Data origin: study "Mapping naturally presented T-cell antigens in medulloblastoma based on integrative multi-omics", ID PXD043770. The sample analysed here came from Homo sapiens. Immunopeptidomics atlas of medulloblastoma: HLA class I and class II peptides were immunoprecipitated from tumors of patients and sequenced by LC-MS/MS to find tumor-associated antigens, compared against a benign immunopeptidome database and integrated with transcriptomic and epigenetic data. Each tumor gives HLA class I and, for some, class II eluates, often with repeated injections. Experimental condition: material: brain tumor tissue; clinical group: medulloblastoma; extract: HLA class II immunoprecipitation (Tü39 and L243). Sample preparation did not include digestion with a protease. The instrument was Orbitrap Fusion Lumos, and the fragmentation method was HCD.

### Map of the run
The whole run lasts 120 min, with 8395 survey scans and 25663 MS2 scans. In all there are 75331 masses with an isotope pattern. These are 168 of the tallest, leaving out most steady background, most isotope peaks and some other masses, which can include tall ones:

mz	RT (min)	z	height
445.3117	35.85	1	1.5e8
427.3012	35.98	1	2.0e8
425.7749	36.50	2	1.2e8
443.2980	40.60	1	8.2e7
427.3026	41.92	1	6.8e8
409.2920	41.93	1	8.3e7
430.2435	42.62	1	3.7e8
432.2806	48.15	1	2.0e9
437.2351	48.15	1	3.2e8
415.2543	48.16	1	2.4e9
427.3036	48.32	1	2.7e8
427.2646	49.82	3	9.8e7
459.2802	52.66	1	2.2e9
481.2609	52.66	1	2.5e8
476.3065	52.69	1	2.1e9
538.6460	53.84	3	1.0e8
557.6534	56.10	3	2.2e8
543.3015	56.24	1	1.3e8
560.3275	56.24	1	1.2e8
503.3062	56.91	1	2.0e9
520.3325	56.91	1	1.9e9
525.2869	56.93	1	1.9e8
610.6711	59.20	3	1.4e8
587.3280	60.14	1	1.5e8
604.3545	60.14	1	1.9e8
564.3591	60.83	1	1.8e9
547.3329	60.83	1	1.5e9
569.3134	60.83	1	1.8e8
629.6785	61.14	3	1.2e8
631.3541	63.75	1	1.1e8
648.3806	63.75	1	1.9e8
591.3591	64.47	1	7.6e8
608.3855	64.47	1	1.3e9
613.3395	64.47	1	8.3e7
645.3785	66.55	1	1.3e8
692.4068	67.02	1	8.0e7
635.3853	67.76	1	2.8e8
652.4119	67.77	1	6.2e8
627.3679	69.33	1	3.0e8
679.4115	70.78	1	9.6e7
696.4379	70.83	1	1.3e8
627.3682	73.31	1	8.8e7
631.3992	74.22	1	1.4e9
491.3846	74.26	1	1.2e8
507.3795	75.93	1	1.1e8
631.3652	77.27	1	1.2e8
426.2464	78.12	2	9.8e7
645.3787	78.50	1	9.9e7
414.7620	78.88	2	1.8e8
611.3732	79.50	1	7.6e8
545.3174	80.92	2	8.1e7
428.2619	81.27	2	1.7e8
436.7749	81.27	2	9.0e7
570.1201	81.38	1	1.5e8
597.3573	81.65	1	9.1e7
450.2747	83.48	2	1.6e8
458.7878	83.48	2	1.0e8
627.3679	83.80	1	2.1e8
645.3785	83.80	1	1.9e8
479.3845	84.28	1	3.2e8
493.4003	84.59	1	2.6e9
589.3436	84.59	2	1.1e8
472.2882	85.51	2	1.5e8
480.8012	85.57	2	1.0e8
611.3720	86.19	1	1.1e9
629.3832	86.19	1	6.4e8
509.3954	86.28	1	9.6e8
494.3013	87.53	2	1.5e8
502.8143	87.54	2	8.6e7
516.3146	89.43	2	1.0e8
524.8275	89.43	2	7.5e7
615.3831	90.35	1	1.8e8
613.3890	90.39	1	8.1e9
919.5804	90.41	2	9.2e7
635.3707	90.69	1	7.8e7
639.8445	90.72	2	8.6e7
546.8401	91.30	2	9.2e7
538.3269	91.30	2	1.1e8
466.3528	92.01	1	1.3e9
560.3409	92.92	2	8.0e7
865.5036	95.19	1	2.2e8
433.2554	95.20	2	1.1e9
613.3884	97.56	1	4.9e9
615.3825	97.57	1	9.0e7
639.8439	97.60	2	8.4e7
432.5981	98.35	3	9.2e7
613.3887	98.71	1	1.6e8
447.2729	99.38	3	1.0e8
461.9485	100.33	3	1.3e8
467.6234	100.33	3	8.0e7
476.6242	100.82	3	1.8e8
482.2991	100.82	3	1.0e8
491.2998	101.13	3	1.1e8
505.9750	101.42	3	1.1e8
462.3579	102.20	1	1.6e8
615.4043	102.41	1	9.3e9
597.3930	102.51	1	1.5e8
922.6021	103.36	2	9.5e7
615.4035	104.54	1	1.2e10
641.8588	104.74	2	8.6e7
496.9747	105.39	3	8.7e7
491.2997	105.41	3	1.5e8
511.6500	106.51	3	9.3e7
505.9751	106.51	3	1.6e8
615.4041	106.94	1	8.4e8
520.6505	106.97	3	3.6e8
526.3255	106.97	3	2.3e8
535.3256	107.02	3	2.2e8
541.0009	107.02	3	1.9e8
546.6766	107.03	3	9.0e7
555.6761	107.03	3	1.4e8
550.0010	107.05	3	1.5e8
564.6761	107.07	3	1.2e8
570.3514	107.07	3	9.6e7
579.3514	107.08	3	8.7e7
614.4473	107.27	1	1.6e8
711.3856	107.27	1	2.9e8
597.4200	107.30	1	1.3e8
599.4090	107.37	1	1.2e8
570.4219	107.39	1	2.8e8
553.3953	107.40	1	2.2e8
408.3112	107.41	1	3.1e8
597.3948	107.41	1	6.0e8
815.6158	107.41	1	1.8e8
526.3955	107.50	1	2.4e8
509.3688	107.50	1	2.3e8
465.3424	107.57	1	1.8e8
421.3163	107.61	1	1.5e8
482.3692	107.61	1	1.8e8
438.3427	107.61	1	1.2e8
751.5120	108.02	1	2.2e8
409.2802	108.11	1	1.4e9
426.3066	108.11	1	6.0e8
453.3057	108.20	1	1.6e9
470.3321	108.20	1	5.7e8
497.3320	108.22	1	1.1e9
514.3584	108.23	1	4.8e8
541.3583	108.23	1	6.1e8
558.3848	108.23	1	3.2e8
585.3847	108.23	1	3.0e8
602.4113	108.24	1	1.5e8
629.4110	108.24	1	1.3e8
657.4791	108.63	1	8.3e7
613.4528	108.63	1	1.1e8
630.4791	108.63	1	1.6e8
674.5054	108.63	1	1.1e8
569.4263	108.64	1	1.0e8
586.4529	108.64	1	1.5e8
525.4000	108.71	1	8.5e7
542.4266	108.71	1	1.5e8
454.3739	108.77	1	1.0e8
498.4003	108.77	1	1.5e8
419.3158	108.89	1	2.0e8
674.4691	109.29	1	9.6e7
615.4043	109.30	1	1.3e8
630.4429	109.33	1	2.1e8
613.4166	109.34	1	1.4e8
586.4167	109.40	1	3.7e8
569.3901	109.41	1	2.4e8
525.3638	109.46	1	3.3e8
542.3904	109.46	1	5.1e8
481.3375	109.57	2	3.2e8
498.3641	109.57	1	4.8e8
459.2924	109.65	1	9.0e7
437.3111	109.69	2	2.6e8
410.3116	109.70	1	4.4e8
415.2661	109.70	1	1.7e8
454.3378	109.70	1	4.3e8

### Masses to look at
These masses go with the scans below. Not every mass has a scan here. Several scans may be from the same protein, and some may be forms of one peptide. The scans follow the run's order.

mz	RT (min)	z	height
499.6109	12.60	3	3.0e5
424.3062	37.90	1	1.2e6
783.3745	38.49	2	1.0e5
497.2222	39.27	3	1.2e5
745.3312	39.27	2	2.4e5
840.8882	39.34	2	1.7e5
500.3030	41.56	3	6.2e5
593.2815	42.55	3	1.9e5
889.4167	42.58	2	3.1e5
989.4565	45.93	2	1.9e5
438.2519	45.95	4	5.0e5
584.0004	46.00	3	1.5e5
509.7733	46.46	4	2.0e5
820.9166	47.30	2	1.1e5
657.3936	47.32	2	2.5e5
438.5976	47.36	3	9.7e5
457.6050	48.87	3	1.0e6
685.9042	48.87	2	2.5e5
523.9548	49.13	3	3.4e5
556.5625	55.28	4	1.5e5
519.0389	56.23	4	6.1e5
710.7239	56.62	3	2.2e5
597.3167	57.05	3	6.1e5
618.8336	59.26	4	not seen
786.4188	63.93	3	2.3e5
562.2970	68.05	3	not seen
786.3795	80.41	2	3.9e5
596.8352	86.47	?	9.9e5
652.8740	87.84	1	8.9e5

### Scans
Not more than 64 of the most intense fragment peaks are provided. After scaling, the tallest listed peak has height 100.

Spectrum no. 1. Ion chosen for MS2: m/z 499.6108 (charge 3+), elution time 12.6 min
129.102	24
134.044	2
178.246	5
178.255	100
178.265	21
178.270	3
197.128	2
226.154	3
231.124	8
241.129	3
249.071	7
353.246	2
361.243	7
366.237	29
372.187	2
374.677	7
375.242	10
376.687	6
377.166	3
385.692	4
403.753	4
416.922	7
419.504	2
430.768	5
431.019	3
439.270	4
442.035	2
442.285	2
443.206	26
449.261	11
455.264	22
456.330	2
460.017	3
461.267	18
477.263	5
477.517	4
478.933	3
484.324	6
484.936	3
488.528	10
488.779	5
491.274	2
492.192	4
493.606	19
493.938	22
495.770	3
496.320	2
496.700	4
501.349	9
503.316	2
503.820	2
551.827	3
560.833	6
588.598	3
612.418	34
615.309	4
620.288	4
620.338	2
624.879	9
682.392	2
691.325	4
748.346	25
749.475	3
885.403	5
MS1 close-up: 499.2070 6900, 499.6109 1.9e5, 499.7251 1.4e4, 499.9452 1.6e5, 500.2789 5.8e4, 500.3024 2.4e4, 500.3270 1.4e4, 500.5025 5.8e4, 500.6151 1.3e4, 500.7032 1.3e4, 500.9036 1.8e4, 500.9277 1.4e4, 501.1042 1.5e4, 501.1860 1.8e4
Ion assignments: 134.044 y(1) +D | 249.071 y(2) +D | 377.166 y(3) +K | 492.192 y(4) +D | 620.288 y(5) +K | 691.325 y(6) +A | 748.346 y(7) +G | 374.677 y(7)++ | 885.403 y(8) +H | 443.206 y(8)++ | 620.338 y(11)++ +ILK | 484.324 b(4) | 612.418 b(5) +K | 749.475 b(6) +H | 375.242 b(6)++ | 403.753 b(7)++ +G | 439.270 b(8)++ +A | 503.316 b(9)++ +K | 560.833 b(10)++ +D | 624.879 b(11)++ +K | 682.392 b(12)++ +D | 241.129 b(2)-NH3 | 366.237 b(6)-H2O++ | 551.827 b(10)-H2O++ | 456.330 a(4) | 493.606 precursor-H2O+++ | 493.938 precursor-NH3+++ | 372.187 int. GAKD | 503.820 b(9)++ 13C
ID: TRILKHGAKDKDD, high

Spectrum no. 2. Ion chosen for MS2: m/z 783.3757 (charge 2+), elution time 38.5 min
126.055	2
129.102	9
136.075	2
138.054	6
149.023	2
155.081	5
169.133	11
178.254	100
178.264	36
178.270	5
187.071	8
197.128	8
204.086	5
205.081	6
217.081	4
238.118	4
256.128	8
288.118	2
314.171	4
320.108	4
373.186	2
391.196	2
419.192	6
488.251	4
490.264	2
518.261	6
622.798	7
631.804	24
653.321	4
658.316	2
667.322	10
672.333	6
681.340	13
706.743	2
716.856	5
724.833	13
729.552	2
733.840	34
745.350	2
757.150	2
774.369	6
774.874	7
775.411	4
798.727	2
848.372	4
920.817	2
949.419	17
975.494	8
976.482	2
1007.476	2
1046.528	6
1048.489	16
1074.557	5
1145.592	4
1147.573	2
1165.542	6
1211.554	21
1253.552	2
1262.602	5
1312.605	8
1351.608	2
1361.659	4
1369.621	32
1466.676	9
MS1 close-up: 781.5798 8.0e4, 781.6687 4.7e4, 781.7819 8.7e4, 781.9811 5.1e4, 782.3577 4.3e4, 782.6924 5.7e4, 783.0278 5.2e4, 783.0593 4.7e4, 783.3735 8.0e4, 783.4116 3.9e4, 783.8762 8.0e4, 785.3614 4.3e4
Ion assignments: 205.081 y(2) +AD | 320.108 y(3) +D | 848.372 y(8) | 949.419 y(9) +T | 1048.489 y(10) +V | 1211.554 y(11) +Y | 1312.605 y(12) +T | 1369.621 y(13) +G | 1466.676 y(14) +P | 733.840 y(14)++ | 197.128 b(2) +VP | 518.261 b(5) +GTY | 1074.557 b(10) | 1145.592 b(11) +A | 1361.659 b(13) +TD | 681.340 b(13)++ | 716.856 b(14)++ +A | 187.071 y(2)-H2O | 1351.608 y(13)-H2O | 724.833 y(14)-H2O++ | 672.333 b(13)-H2O++ | 169.133 a(2) | 490.264 a(5) | 774.369 precursor-H2O++ | 155.081 int. PG | 217.081 int. TD | 238.118 int. PGT-H2O | 256.128 int. PGT | 288.118 int. ATD | 419.192 int. PGTY | 136.075 Imm-Y | 774.874 precursor-H2O++ 13C
ID: VPGTYVTRAEATDAD, high

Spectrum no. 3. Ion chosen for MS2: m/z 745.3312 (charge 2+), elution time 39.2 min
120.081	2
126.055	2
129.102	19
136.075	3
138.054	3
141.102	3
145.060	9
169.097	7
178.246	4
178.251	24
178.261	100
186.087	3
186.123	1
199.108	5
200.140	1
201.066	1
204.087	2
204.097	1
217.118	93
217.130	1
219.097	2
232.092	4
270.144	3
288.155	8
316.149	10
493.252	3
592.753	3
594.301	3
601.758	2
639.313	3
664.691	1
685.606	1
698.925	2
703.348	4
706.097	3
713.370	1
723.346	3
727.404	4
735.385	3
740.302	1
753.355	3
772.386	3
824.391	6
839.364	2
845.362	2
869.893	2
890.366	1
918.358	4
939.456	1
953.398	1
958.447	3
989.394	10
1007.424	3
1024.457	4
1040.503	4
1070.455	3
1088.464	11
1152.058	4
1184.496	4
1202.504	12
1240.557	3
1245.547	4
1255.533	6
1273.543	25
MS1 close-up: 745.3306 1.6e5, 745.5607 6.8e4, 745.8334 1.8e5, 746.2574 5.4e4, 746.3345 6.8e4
Ion assignments: 217.118 y(2) +TP | 288.155 y(3) +A | 186.123 b(2) +KG | 1202.504 b(12) | 601.758 b(12)++ | 1273.543 b(13) +A | 199.108 y(2)-H2O | 270.144 y(3)-H2O | 169.097 b(2)-NH3 | 1070.455 b(11)-NH3 | 1184.496 b(12)-H2O | 592.753 b(12)-H2O++ | 1255.533 b(13)-H2O | 1245.547 a(13)
ID: KGDPGPPGDHEDATP, fairly high

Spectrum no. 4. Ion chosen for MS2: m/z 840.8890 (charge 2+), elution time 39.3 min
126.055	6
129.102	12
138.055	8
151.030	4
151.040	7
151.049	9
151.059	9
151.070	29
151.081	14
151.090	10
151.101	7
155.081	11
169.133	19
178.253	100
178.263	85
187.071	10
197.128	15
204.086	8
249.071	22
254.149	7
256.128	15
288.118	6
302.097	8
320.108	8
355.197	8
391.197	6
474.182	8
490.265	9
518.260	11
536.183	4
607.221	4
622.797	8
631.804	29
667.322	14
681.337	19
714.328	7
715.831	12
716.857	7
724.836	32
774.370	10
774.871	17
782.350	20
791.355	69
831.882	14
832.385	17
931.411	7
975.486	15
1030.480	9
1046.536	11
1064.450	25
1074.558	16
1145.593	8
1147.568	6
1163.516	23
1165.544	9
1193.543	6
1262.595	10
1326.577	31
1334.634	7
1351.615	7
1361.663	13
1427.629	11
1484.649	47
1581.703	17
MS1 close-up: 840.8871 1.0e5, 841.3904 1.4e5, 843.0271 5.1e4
Compared with scan 2, this peptide measures about 115.03 Da heavier. Recurring here: scan 2's b(2), b(5), b(10), b(11), b(13), b(13)++ and b(14)++. Moved by the same mass: that scan's y(2) to 320.108 (y(3) here), y(9) to 1064.450 (y(10) here), y(10) to 1163.516 (y(11) here), y(11) to 1326.577 (y(12) here), y(12) to 1427.629 (y(13) here).
Ion assignments: 249.071 y(2) +DD | 320.108 y(3) +A | 536.183 y(5) +TD | 607.221 y(6) +A | 1064.450 y(10) | 1163.516 y(11) +V | 1326.577 y(12) +Y | 1427.629 y(13) +T | 1484.649 y(14) +G | 1581.703 y(15) +P | 791.355 y(15)++ | 197.128 b(2) +VP | 254.149 b(3) +G | 355.197 b(4) +T | 518.260 b(5) +Y | 1074.558 b(10) | 1145.593 b(11) +A | 1361.663 b(13) +TD | 681.337 b(13)++ | 716.857 b(14)++ +A | 774.370 b(15)++ +D | 302.097 y(3)-H2O | 782.350 y(15)-H2O++ | 169.133 a(2) | 490.265 a(5) | 831.882 precursor-H2O++ | 155.081 int. PG | 187.071 int. DA | 256.128 int. PGT | 288.118 int. ATD | 774.871 b(15)++ 13C | 832.385 precursor-H2O++ 13C
ID: VPGTYVTRAEATDADD, high

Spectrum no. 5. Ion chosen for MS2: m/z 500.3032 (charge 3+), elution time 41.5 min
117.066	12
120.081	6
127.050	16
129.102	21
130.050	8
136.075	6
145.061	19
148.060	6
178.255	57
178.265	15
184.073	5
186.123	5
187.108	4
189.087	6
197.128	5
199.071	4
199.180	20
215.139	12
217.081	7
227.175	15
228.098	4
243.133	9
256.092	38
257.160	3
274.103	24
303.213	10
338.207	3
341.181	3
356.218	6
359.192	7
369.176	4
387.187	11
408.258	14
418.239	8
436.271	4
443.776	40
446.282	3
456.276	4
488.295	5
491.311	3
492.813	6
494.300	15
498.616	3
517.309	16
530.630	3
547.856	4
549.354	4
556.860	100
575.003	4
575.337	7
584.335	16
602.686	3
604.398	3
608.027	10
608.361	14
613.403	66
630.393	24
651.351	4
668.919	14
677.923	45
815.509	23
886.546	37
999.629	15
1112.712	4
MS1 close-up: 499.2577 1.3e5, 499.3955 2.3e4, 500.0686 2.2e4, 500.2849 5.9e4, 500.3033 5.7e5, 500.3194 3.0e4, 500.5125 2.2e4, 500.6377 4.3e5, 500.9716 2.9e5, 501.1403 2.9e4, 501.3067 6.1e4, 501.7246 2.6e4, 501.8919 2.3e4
Ion assignments: 303.213 y(2) +RK | 418.239 y(3) +D | 517.309 y(4) +V | 630.393 y(5) +L | 815.509 y(7) +GK | 408.258 y(7)++ | 886.546 y(8) +A | 443.776 y(8)++ | 999.629 y(9) +I | 1112.712 y(10) +I | 556.860 y(10)++ | 613.403 y(11)++ +I | 677.923 y(12)++ +E | 145.061 b(2) +GS | 274.103 b(3) +E | 387.187 b(4) +I | 129.102 y(1)-H2O | 491.311 y(9)-H2O++ | 547.856 y(10)-H2O++ | 604.398 y(11)-H2O++ | 668.919 y(12)-H2O++ | 127.050 b(2)-H2O | 256.092 b(3)-H2O | 369.176 b(4)-H2O | 117.066 a(2) | 359.192 a(4) | 494.300 precursor-H2O+++ | 186.123 int. GK | 189.087 int. SE-CO | 199.071 int. SE-H2O | 199.180 int. II-CO | 215.139 int. EI-CO | 217.081 int. SE | 227.175 int. II | 243.133 int. EI | 257.160 int. AGK | 338.207 int. EII-H2O | 356.218 int. EII
ID: GSEIIIAGKLVDRK, high

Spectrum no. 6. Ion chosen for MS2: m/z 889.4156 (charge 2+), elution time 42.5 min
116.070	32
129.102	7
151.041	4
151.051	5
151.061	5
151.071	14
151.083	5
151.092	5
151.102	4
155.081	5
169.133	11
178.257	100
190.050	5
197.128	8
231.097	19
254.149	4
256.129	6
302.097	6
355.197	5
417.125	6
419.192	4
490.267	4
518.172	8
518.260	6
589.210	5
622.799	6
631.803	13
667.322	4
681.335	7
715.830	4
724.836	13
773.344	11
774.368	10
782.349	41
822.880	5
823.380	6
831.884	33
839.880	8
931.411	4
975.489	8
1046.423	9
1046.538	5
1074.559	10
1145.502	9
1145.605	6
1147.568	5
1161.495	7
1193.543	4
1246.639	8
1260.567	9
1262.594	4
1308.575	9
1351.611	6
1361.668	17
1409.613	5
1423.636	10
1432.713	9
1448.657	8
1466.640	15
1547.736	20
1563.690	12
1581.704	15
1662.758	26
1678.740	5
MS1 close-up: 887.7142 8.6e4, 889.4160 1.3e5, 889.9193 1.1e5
Relative to scan 4, the neutral mass is about 97.05 Da heavier. The peaks in common include that scan's b(2), b(3), b(4), b(5), b(10), b(13), b(13)++ and b(15)++. Moved by the same mass: scan 4's y(10) to 1161.495 (y(11) here), y(11) to 1260.567 (y(12) here), y(12) to 1423.636 (y(13) here), y(14) to 1581.704 (y(15) here), y(15) to 1678.740 (y(16) here).
Ion assignments: 116.070 y(1) +P | 231.097 y(2) +D | 1161.495 y(11) | 1260.567 y(12) +V | 1423.636 y(13) +Y | 1581.704 y(15) +GT | 1678.740 y(16) +P | 839.880 y(16)++ | 197.128 b(2) +VP | 254.149 b(3) +G | 355.197 b(4) +T | 518.260 b(5) +Y | 1074.559 b(10) | 1246.639 b(12) +AT | 1361.668 b(13) +D | 681.335 b(13)++ | 1432.713 b(14) +A | 1547.736 b(15) +D | 774.368 b(15)++ | 1662.758 b(16) +D | 831.884 b(16)++ | 1563.690 y(15)-H2O | 782.349 y(15)-H2O++ | 822.880 b(16)-H2O++ | 169.133 a(2) | 490.267 a(5) | 155.081 int. PG | 256.129 int. PGT | 302.097 int. DAD | 417.125 int. DADD | 419.192 int. PGTY | 823.380 b(16)-H2O++ 13C
ID: VPGTYVTRAEATDADDP, high

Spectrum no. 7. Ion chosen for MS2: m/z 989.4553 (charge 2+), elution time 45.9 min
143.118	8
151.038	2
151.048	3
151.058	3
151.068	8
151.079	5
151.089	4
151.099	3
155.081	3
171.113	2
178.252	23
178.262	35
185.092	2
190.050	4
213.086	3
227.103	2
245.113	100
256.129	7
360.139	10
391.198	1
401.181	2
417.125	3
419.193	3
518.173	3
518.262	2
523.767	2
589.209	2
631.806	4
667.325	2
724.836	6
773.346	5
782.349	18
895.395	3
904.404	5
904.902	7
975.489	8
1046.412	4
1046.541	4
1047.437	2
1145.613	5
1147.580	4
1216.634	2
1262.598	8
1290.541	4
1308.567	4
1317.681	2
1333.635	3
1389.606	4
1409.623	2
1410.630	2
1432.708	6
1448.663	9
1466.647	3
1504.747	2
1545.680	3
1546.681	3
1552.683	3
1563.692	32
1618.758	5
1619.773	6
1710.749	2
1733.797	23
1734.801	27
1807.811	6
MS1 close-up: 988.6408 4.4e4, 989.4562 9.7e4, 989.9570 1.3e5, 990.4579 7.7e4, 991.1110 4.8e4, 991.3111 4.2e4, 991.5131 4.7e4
Ion assignments: 245.113 y(2) +PE | 360.139 y(3) +D | 1290.541 y(12) | 1389.606 y(13) +V | 1552.683 y(14) +Y | 1710.749 y(16) +GT | 1807.811 y(17) +P | 904.404 y(17)++ | 171.113 b(2) +AV | 1145.613 b(11) | 1216.634 b(12) +A | 1317.681 b(13) +T | 1432.708 b(14) +D | 1618.758 b(16) +AD | 1733.797 b(17) +D | 227.103 y(2)-H2O | 895.395 y(17)-H2O++ | 143.118 a(2) | 256.129 int. PGT | 417.125 int. DADD | 419.193 int. PGTY | 518.262 int. PGTYV | 904.902 y(17)++ 13C | 1619.773 b(16) 13C | 1734.801 b(17) 13C
ID: AVPGTYVTRAEATDADDPE, high

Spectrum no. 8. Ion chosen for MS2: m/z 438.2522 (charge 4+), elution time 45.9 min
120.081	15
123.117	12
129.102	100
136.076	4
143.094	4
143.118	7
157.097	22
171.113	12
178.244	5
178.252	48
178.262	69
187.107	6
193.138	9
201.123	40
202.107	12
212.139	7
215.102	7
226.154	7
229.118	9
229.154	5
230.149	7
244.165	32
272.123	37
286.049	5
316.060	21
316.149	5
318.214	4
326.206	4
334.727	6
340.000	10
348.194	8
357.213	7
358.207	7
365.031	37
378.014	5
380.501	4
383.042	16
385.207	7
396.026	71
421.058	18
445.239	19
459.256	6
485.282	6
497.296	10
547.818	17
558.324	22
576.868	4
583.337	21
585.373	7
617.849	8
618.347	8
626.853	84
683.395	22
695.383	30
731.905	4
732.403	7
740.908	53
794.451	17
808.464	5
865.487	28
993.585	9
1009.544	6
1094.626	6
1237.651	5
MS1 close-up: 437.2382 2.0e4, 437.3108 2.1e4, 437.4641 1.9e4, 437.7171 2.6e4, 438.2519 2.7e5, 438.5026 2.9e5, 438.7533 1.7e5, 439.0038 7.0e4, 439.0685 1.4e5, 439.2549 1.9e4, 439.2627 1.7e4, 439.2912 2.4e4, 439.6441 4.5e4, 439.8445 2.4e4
Ion assignments: 244.165 y(2) +PK | 358.207 y(3) +N | 445.239 y(4) +S | 558.324 y(5) +I | 695.383 y(6) +H | 348.194 y(6)++ | 794.451 y(7) +V | 865.487 y(8) +A | 993.585 y(9) +K | 497.296 y(9)++ | 1094.626 y(10) +T | 547.818 y(10)++ | 583.337 y(11)++ +A | 626.853 y(12)++ +S | 683.395 y(13)++ +I | 740.908 y(14)++ +D | 171.113 b(2) +LG | 385.207 b(4) +VD | 129.102 y(1)-H2O | 226.154 y(2)-H2O | 617.849 y(12)-H2O++ | 731.905 y(14)-H2O++ | 143.118 a(2) | 357.213 a(4) | 272.123 int. GVD | 316.149 int. DIS | 618.347 y(12)-H2O++ 13C | 732.403 y(14)-H2O++ 13C
ID: LGVDISATKAVHISNPK, high

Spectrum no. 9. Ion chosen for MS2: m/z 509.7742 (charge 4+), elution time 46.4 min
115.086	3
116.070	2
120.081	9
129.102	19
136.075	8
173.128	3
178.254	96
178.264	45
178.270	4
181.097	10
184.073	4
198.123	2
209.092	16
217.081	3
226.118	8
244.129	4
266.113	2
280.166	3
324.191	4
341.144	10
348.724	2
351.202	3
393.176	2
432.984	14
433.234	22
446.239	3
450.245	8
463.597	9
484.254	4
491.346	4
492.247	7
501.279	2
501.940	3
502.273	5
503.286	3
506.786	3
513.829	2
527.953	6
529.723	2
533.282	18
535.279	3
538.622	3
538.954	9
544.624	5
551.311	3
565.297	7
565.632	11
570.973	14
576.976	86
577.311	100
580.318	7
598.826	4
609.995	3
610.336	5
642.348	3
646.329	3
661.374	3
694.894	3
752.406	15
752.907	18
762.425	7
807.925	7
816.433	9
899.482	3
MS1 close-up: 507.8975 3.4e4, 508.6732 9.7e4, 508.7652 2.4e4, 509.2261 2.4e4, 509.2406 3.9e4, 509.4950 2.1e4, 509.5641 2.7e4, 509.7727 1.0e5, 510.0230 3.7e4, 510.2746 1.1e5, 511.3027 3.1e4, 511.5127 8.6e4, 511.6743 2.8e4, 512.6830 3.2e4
Ion assignments: 661.374 y(5) | 762.425 y(6) +T | 899.482 y(7) +H | 450.245 y(7)++ | 506.786 y(8)++ +I | 580.318 y(9)++ +F | 694.894 y(11)++ +TK | 463.597 y(11)+++ | 816.433 y(13)++ +QD | 544.624 y(13)+++ | 576.976 y(14)+++ +P | 432.984 y(14)++++ | 609.995 y(15)+++ +V | 642.348 y(16)+++ +P | 209.092 b(2) +(pyro)-QP | 752.406 b(13)++ | 501.940 b(13)+++ | 807.925 y(13)-NH3++ | 181.097 a(2) | 280.166 a(3) | 341.144 int. PQD | 492.247 int. DTKF | 120.081 Imm-F | 433.234 y(14)++++ 13C | 502.273 b(13)+++ 13C | 577.311 y(14)+++ 13C | 752.907 b(13)++ 13C
ID: (pyro)-QPVPQDTKFIHTKPNRF, high

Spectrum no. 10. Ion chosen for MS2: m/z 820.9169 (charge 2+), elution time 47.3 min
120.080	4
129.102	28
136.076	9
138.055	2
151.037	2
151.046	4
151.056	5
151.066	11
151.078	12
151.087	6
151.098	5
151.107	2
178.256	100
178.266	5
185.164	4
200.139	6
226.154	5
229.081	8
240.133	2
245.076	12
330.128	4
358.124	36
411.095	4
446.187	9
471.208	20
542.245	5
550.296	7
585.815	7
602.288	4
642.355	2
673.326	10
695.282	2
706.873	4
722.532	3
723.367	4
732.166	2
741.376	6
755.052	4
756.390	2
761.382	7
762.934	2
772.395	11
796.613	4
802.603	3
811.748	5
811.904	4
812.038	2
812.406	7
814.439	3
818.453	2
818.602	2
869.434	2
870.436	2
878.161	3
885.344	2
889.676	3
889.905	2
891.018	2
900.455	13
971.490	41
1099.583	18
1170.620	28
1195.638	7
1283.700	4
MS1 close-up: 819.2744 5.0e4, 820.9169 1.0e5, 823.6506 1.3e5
Ion assignments: 446.187 y(5) | 602.288 y(6) +R | 673.326 y(7) +A | 772.395 y(8) +V | 900.455 y(9) +Q | 971.490 y(10) +A | 1099.583 y(11) +K | 550.296 y(11)++ | 1170.620 y(12) +A | 585.815 y(12)++ | 1283.700 y(13) +I | 642.355 y(13)++ | 706.873 y(14)++ +E | 229.081 b(2) +(ac)-AD | 358.124 b(3) +E | 471.208 b(4) +I | 542.245 b(5) +A | 741.376 b(7) +KA | 869.434 b(8) +Q | 1195.638 b(11) +VAR | 761.382 b(15)++ | 723.367 b(7)-H2O | 330.128 a(3) | 811.904 precursor-H2O++ | 812.406 precursor-NH3++ | 200.139 int. AK | 245.076 int. DE | 870.436 b(8) 13C
ID: (ac)-ADEIAKAQVARPGGDT, high

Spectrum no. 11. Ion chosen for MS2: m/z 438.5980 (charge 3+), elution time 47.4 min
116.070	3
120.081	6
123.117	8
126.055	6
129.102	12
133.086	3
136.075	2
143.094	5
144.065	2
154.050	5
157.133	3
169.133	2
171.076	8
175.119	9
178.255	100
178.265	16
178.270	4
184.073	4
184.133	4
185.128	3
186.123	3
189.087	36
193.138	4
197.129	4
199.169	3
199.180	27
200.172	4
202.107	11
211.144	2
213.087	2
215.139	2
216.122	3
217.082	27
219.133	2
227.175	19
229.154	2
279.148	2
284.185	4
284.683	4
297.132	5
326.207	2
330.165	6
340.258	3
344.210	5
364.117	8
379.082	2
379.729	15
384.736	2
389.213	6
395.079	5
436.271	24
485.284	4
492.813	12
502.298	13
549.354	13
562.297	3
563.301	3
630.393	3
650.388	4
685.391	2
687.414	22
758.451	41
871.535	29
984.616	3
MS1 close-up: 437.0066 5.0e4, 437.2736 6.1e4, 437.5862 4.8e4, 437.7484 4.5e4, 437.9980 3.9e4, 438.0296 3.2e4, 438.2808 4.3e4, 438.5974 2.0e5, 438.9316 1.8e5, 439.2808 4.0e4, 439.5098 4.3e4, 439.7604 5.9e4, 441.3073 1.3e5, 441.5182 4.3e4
Ion assignments: 175.119 y(1) +R | 389.213 y(3) +VD | 502.298 y(4) +L | 630.393 y(5) +K | 687.414 y(6) +G | 344.210 y(6)++ | 758.451 y(7) +A | 379.729 y(7)++ | 871.535 y(8) +I | 436.271 y(8)++ | 984.616 y(9) +I | 492.813 y(9)++ | 549.354 y(10)++ +I | 217.082 b(2) +SE | 330.165 b(3) +I | 189.087 a(2) | 157.133 int. IA-CO | 185.128 int. IA | 186.123 int. GK | 199.180 int. II-CO | 227.175 int. II | 340.258 int. III
ID: SEIIIAGKLVDR, high

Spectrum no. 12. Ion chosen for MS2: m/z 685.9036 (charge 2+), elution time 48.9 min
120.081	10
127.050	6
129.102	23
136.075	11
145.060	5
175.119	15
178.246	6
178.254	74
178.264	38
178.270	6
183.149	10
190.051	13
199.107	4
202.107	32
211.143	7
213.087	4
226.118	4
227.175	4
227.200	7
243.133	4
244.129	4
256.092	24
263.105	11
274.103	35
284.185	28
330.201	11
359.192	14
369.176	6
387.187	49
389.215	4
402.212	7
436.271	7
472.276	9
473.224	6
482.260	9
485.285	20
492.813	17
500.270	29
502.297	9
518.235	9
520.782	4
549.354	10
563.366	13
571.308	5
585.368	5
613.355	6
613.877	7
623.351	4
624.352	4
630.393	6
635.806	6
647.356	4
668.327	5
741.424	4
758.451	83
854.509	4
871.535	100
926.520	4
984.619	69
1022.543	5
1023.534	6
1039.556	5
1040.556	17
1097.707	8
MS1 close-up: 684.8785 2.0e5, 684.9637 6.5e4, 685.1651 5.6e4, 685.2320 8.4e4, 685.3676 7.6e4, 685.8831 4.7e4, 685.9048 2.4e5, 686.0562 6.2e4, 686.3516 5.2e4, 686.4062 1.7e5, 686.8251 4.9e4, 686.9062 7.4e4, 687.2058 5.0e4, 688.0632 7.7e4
Against scan 11, this peptide measures about 57.02 Da heavier. The peaks in common include that scan's y(4), y(5), y(7), y(8), y(8)++, y(9), y(9)++ and y(10)++. Moved by the same mass: scan 11's b(2) to 274.103 (b(3) here), b(3) to 387.187 (b(4) here).
Ion assignments: 175.119 y(1) +R | 389.215 y(3) +VD | 502.297 y(4) +L | 630.393 y(5) +K | 758.451 y(7) +AG | 871.535 y(8) +I | 436.271 y(8)++ | 984.619 y(9) +I | 492.813 y(9)++ | 1097.707 y(10) +I | 549.354 y(10)++ | 613.877 y(11)++ +E | 145.060 b(2) +GS | 274.103 b(3) +E | 387.187 b(4) +I | 500.270 b(5) +I | 613.355 b(6) +I | 854.509 y(8)-NH3 | 127.050 b(2)-H2O | 256.092 b(3)-H2O | 369.176 b(4)-H2O | 482.260 b(5)-H2O | 359.192 a(4) | 472.276 a(5) | 227.175 int. II | 243.133 int. EI
ID: GSEIIIAGKLVDR, high

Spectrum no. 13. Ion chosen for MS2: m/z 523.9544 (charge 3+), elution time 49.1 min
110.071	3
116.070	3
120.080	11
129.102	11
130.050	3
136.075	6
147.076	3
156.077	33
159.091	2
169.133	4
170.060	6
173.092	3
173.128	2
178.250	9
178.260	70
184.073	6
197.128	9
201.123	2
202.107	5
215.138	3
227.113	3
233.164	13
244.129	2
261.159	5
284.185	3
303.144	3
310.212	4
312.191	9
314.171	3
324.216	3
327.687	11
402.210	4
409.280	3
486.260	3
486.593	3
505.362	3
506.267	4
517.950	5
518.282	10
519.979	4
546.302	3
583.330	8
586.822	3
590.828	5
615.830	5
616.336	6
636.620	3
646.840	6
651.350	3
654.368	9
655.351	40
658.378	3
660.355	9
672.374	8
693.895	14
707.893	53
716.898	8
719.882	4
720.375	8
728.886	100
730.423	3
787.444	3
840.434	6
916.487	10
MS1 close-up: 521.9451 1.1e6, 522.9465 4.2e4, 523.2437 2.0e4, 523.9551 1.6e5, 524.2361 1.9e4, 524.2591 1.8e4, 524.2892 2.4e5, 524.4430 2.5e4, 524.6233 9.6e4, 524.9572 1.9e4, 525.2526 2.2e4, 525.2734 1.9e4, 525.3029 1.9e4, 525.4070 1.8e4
Ion assignments: 156.077 y(1) +H | 227.113 y(2) +A | 583.330 y(5) +SRL | 654.368 y(6) +A | 327.687 y(6)++ | 840.434 y(8) +GE | 590.828 y(11)++ +RIA | 655.351 y(12)++ +E | 728.886 y(13)++ +F | 486.260 y(13)+++ | 261.159 b(2) +IF | 546.302 b(4) +ER | 730.423 b(6) +IA | 787.444 b(7) +G | 916.487 b(8) +E | 615.830 b(11)++ +ASR | 672.374 b(12)++ +L | 707.893 b(13)++ +A | 646.840 y(12)-NH3++ | 719.882 y(13)-H2O++ | 720.375 y(13)-NH3++ | 233.164 a(2) | 517.950 precursor-H2O+++ | 518.282 precursor-NH3+++ | 110.071 Imm-H | 120.080 Imm-F | 486.593 y(13)+++ 13C | 616.336 b(11)++ 13C
ID: IFERIAGEASRLAH, high

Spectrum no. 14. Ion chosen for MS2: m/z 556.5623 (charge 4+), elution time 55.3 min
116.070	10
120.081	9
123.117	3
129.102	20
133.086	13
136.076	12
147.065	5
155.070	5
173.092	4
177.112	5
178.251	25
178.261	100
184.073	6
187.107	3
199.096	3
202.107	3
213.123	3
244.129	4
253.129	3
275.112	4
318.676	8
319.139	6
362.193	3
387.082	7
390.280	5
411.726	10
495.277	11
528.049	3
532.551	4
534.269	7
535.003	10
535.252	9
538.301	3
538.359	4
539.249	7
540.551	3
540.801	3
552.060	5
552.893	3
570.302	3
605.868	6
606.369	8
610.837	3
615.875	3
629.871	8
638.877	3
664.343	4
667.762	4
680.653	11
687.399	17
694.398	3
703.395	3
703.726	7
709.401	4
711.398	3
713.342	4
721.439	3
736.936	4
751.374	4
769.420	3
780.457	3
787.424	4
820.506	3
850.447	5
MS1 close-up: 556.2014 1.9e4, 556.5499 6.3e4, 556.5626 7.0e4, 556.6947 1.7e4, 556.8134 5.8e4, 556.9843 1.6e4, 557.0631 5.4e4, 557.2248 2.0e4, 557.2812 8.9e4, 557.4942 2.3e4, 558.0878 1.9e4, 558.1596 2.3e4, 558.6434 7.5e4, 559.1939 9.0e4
Ion assignments: 116.070 y(1) +P | 253.129 y(2) +H | 721.439 y(6) | 820.506 y(7) +V | 605.868 y(10)++ +VYK | 687.399 y(11)++ +Y | 736.936 y(12)++ +V | 780.457 y(13)++ +S | 664.343 b(5) | 751.374 b(6) +S | 850.447 b(7) +V | 703.395 b(17)+++ | 552.060 precursor-H2O++++ | 136.076 Imm-Y | 606.369 y(10)++ 13C | 703.726 b(17)+++ 13C
ID: RKESYSVYVYKVLKQVHP, fairly high

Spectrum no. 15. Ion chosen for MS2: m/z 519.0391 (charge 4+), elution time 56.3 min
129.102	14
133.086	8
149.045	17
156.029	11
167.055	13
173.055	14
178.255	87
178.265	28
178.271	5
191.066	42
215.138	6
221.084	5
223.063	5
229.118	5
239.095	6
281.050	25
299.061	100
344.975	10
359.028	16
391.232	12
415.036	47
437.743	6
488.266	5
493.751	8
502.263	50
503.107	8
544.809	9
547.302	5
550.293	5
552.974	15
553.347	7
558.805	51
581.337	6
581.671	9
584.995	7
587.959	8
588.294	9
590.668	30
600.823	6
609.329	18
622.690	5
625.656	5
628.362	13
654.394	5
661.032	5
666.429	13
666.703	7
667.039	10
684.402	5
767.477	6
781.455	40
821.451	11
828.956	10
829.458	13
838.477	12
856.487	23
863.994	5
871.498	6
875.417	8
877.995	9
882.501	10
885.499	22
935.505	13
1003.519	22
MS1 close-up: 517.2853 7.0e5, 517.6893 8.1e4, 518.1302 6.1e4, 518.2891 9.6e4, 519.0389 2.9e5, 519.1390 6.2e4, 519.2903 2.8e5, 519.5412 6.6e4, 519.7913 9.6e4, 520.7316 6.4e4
Ion assignments: 191.066 y(2) +DG | 856.487 y(8) | 437.743 b(7)++ | 1003.519 b(8) +E | 502.263 b(8)++ | 558.805 b(9)++ +I | 609.329 b(10)++ +T | 828.956 b(14)++ | 552.974 b(14)+++ | 885.499 b(15)++ +I | 590.668 b(15)+++ | 628.362 b(16)+++ +L | 666.703 b(17)+++ +D | 173.055 y(2)-H2O | 654.394 y(6)-H2O | 838.477 y(8)-H2O | 493.751 b(8)-NH3++ | 550.293 b(9)-NH3++ | 553.347 int. PSRVI | 666.429 int. PSRVIL | 667.039 b(17)+++ 13C | 829.458 b(14)++ 13C
ID: KPERSYLEITPSRVILDG, fairly high

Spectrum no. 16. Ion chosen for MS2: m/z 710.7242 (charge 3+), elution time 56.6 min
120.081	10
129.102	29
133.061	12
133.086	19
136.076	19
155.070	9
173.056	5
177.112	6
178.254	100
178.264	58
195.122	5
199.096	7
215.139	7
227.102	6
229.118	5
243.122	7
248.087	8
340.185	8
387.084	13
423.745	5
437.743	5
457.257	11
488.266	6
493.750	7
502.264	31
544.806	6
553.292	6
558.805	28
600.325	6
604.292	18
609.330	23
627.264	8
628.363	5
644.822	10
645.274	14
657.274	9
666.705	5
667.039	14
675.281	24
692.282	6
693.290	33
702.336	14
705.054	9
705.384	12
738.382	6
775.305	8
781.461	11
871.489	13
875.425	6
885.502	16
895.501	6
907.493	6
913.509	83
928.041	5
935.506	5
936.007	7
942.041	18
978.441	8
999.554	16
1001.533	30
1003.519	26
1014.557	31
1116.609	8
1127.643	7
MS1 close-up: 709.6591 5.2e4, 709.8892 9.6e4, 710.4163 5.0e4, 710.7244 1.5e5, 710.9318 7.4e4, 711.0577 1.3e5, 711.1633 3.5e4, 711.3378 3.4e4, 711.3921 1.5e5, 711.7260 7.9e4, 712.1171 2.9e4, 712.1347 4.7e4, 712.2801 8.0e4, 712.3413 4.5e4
Compared with scan 15, this peptide measures about 57.02 Da heavier. Recurring here: that scan's b(7)++, b(8), b(8)++, b(9)++, b(10)++ and b(15)++. Shifted by that mass: that scan's y(2) to 248.087 (y(3) here), y(8) to 913.509 (y(9) here).
Ion assignments: 133.061 y(2) +GG | 248.087 y(3) +D | 913.509 y(9) | 457.257 y(9)++ | 1014.557 y(10) +T | 1127.643 y(11) +I | 1001.533 y(18)++ | 437.743 b(7)++ | 1003.519 b(8) +E | 502.264 b(8)++ | 1116.609 b(9) +I | 558.805 b(9)++ | 609.330 b(10)++ +T | 885.502 b(15)++ | 942.041 b(16)++ +L | 999.554 b(17)++ +D | 895.501 y(9)-H2O | 493.750 b(8)-NH3++ | 600.325 b(10)-H2O++ | 173.056 int. DG | 215.139 int. IT | 227.102 int. PE | 229.118 int. LD | 136.076 Imm-Y
ID: KPERSYLEITPSRVILDGG, fairly high

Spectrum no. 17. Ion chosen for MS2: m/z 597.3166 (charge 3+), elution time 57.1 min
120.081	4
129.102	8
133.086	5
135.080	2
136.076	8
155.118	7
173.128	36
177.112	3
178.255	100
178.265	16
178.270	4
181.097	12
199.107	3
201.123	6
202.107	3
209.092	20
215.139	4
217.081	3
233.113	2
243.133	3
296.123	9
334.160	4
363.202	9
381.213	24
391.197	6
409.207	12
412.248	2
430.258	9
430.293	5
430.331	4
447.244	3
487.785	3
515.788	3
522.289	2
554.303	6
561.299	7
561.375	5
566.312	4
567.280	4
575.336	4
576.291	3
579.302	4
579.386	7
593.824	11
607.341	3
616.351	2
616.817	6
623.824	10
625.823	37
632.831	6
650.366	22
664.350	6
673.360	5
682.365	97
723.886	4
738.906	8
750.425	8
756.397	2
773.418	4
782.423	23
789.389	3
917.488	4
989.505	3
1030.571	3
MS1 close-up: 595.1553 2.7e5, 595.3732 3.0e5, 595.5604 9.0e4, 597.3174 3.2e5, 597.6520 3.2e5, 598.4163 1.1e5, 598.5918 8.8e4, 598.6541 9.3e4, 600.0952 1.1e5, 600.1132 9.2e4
Ion assignments: 233.113 y(2) +DV | 334.160 y(3) +T | 447.244 y(4) +L | 575.336 y(5) +K | 487.785 y(9)++ | 561.299 y(10)++ +M(ox) | 625.823 y(11)++ +E | 682.365 y(12)++ +L | 738.906 y(13)++ +I | 782.423 y(14)++ +S | 554.303 y(15)+++ +P | 593.824 y(11)-CH4SO++ | 616.817 y(11)-H2O++ | 650.366 y(12)-CH4SO++ | 673.360 y(12)-H2O++ | 750.425 y(14)-CH4SO++ | 773.418 y(14)-H2O++ | 209.092 b(2)-H2O | 296.123 b(3)-H2O | 409.207 b(4)-H2O | 522.289 b(5)-H2O | 199.107 a(2)
ID: EPSILEM(ox)SRGVKLTDV, high

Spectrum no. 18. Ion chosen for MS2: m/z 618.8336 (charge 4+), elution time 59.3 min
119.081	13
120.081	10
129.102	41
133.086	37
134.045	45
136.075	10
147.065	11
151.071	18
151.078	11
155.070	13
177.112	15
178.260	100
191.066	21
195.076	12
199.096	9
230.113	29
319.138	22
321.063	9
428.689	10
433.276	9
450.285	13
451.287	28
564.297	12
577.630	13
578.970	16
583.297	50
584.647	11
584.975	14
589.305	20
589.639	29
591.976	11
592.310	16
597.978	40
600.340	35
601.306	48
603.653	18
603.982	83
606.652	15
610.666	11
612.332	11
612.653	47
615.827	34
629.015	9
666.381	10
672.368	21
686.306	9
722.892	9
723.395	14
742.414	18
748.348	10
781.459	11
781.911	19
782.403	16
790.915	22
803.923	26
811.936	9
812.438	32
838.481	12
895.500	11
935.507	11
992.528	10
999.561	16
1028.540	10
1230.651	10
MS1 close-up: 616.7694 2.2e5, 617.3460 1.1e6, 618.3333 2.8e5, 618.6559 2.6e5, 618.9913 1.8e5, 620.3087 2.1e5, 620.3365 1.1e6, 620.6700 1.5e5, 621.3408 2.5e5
Ion assignments: 134.045 y(1) +D | 191.066 y(2) +G | 1028.540 y(10) | 1230.651 b(10) | 615.827 b(10)++ | 672.368 b(11)++ +I | 722.892 b(12)++ +T | 666.381 b(17)+++ | 742.414 b(19)+++ +LD | 136.075 Imm-Y | 723.395 b(12)++ 13C
ID: INKPERSYLEITPSRVILDGGD, fairly high

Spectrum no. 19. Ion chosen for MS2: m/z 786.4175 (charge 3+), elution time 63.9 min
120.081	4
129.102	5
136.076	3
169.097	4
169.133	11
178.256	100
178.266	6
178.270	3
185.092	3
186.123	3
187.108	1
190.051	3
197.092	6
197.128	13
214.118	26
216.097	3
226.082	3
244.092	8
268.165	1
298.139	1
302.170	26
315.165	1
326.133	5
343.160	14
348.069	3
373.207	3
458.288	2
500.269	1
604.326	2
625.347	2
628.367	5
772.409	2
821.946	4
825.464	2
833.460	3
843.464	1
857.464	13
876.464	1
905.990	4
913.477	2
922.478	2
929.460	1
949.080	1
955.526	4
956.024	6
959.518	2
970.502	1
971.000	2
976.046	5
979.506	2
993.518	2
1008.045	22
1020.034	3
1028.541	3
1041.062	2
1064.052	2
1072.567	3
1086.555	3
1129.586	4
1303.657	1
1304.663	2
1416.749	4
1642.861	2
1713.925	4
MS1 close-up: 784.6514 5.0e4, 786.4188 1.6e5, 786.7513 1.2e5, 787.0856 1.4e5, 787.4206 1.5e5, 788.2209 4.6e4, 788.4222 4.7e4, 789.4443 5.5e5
Ion assignments: 302.170 y(3) +PVS | 373.207 y(4) +A | 959.518 y(18)++ | 1008.045 y(19)++ +P | 1072.567 y(20)++ +E | 1129.586 y(21)++ +N | 214.118 b(2) +VN | 343.160 b(3) +E | 1028.541 b(19)++ | 187.108 y(2)-H2O | 976.046 y(19)-CH4SO++ | 1064.052 y(20)-NH3++ | 197.092 b(2)-NH3 | 326.133 b(3)-NH3 | 1020.034 b(19)-NH3++ | 186.123 a(2) | 315.165 a(3) | 268.165 int. VAP
ID: VNEPSILEM(ox)SRGVKLTDVAPVS, fairly high

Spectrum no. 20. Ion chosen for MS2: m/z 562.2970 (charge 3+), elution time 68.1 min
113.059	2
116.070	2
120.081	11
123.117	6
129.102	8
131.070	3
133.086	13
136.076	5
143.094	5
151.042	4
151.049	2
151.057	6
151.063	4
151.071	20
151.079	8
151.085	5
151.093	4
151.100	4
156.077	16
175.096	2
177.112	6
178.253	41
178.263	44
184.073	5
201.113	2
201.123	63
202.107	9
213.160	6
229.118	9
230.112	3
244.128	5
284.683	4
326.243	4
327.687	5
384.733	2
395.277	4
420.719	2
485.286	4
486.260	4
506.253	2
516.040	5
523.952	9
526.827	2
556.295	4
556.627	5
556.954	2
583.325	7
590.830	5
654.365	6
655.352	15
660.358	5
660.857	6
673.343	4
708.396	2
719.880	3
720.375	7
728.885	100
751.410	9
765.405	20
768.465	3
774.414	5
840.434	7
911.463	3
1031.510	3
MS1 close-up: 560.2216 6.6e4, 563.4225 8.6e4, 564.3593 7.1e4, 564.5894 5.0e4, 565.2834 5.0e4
Compared with scan 13, this peptide measures about 115.03 Da heavier. Recurring here: scan 13's y(5), y(6), y(6)++, y(8), y(11)++, y(12)++, y(13)++ and y(13)+++. Shifted by that mass, divided by the ion's charge: that scan's b(8) to 1031.510 (b(9) here), b(11)++ to 673.343 (b(12)++ here), b(13)++ to 765.405 (b(14)++ here).
Ion assignments: 156.077 y(1) +H | 583.325 y(5) | 654.365 y(6) +A | 327.687 y(6)++ | 840.434 y(8) +GE | 420.719 y(8)++ | 911.463 y(9) +A | 590.830 y(11)++ +RI | 655.352 y(12)++ +E | 728.885 y(13)++ +F | 486.260 y(13)+++ | 523.952 y(14)+++ +I | 229.118 b(2) +DI | 774.414 b(6) | 1031.510 b(9) +AGE | 673.343 b(12)++ +ASR | 765.405 b(14)++ +LA | 719.880 y(13)-H2O++ | 720.375 y(13)-NH3++ | 201.123 a(2) | 556.295 precursor-H2O+++ | 556.627 precursor-NH3+++ | 120.081 Imm-F
ID: DIFERIAGEASRLAH, high

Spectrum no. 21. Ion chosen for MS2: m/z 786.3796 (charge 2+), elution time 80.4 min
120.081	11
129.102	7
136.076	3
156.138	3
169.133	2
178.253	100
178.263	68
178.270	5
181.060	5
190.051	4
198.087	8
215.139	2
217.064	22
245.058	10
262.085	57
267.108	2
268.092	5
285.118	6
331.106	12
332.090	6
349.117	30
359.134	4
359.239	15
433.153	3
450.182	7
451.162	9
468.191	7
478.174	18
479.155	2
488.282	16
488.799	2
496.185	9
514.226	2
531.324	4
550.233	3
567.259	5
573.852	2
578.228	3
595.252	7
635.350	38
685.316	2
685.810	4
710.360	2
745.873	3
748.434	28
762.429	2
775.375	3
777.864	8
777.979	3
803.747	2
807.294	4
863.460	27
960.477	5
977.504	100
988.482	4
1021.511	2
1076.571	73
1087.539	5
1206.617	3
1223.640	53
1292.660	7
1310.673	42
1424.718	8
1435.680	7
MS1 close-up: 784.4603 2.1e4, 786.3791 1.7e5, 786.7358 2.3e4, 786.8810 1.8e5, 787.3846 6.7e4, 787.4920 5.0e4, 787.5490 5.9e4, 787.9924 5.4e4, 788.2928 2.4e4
Ion assignments: 359.239 y(3) +RIA | 488.282 y(4) +E | 635.350 y(5) +F | 748.434 y(6) +I | 863.460 y(7) +D | 977.504 y(8) +N | 1076.571 y(9) +V | 1223.640 y(10) +F | 1310.673 y(11) +S | 1424.718 y(12) +N | 262.085 b(2) +M(ox)N | 349.117 b(3) +S | 496.185 b(4) +F | 595.252 b(5) +V | 685.316 b(11)++ | 960.477 y(8)-NH3 | 1206.617 y(10)-NH3 | 1292.660 y(11)-H2O | 198.087 b(2)-CH4SO | 245.058 b(2)-NH3 | 285.118 b(3)-CH4SO | 331.106 b(3)-H2O | 332.090 b(3)-NH3 | 478.174 b(4)-H2O | 479.155 b(4)-NH3 | 578.228 b(5)-NH3 | 807.294 b(7)-NH3 | 468.191 a(4) | 567.259 a(5) | 777.864 precursor-NH3++ | 120.081 Imm-F
ID: M(ox)NSFVNDIFERIA, high

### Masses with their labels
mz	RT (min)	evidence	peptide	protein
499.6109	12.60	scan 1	TRILKHGAKDKDD	MYL12A (or a close relative)
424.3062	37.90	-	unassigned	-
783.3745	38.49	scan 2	VPGTYVTRAEATDAD	CDH15
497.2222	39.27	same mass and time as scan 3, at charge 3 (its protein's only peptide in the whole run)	KGDPGPPGDHEDATP	COL4A4 (rests on one peptide)
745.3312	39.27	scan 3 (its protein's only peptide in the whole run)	KGDPGPPGDHEDATP	COL4A4 (rests on one peptide)
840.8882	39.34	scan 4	VPGTYVTRAEATDADD	CDH15
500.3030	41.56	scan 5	GSEIIIAGKLVDRK	ITIH5
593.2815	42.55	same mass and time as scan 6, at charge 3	VPGTYVTRAEATDADDP	CDH15
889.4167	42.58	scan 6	VPGTYVTRAEATDADDP	CDH15
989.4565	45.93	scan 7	AVPGTYVTRAEATDADDPE	CDH15
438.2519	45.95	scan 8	LGVDISATKAVHISNPK	FARSB
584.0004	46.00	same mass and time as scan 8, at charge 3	LGVDISATKAVHISNPK	FARSB
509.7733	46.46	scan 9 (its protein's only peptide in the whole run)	(pyro)-QPVPQDTKFIHTKPNRF	NLGN1 (or a close relative) (rests on one peptide)
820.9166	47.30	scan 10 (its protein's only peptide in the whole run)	(ac)-ADEIAKAQVARPGGDT	HINT1 (rests on one peptide)
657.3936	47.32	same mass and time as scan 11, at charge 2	SEIIIAGKLVDR	ITIH5
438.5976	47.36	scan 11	SEIIIAGKLVDR	ITIH5
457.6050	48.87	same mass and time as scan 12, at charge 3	GSEIIIAGKLVDR	ITIH5
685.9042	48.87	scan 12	GSEIIIAGKLVDR	ITIH5
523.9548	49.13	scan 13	IFERIAGEASRLAH	H2BC4 (or a close relative)
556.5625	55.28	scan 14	RKESYSVYVYKVLKQVHP	H2BC4 (or a close relative)
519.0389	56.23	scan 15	KPERSYLEITPSRVILDG	ITIH5
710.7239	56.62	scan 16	KPERSYLEITPSRVILDGG	ITIH5
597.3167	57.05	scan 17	EPSILEM(ox)SRGVKLTDV	APOL1
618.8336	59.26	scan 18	INKPERSYLEITPSRVILDGGD	ITIH5
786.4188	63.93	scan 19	VNEPSILEM(ox)SRGVKLTDVAPVS	APOL1
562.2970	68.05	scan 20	DIFERIAGEASRLAH	H2BC4 (or a close relative)
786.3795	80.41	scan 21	M(ox)NSFVNDIFERIA	H2BC4 (or a close relative)
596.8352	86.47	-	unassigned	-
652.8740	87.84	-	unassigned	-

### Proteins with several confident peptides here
- Scans 2, 4, 6 and 7: 4 peptides of Cadherin-15 (CDH15, P55291). These scans cover residues 165-183 of its 814 residues.
- Scans 5, 11, 12, 15, 16 and 18: 6 peptides of Inter-alpha-trypsin inhibitor heavy chain H5 (ITIH5, Q86UX2). These scans cover residues 509-522 and 748-769 of its 942 residues.
- Scans 13, 14, 20 and 21: 4 peptides of Histone H2B type 1-C/E/F/G/I (H2BC4, P62807). These scans cover residues 34-51 and 63-83 of its 126 residues. Each could also come from a close relative.
- Scans 17 and 19: 2 peptides of Apolipoprotein L1 (APOL1, O14791). These scans cover residues 321-342 of its 398 residues.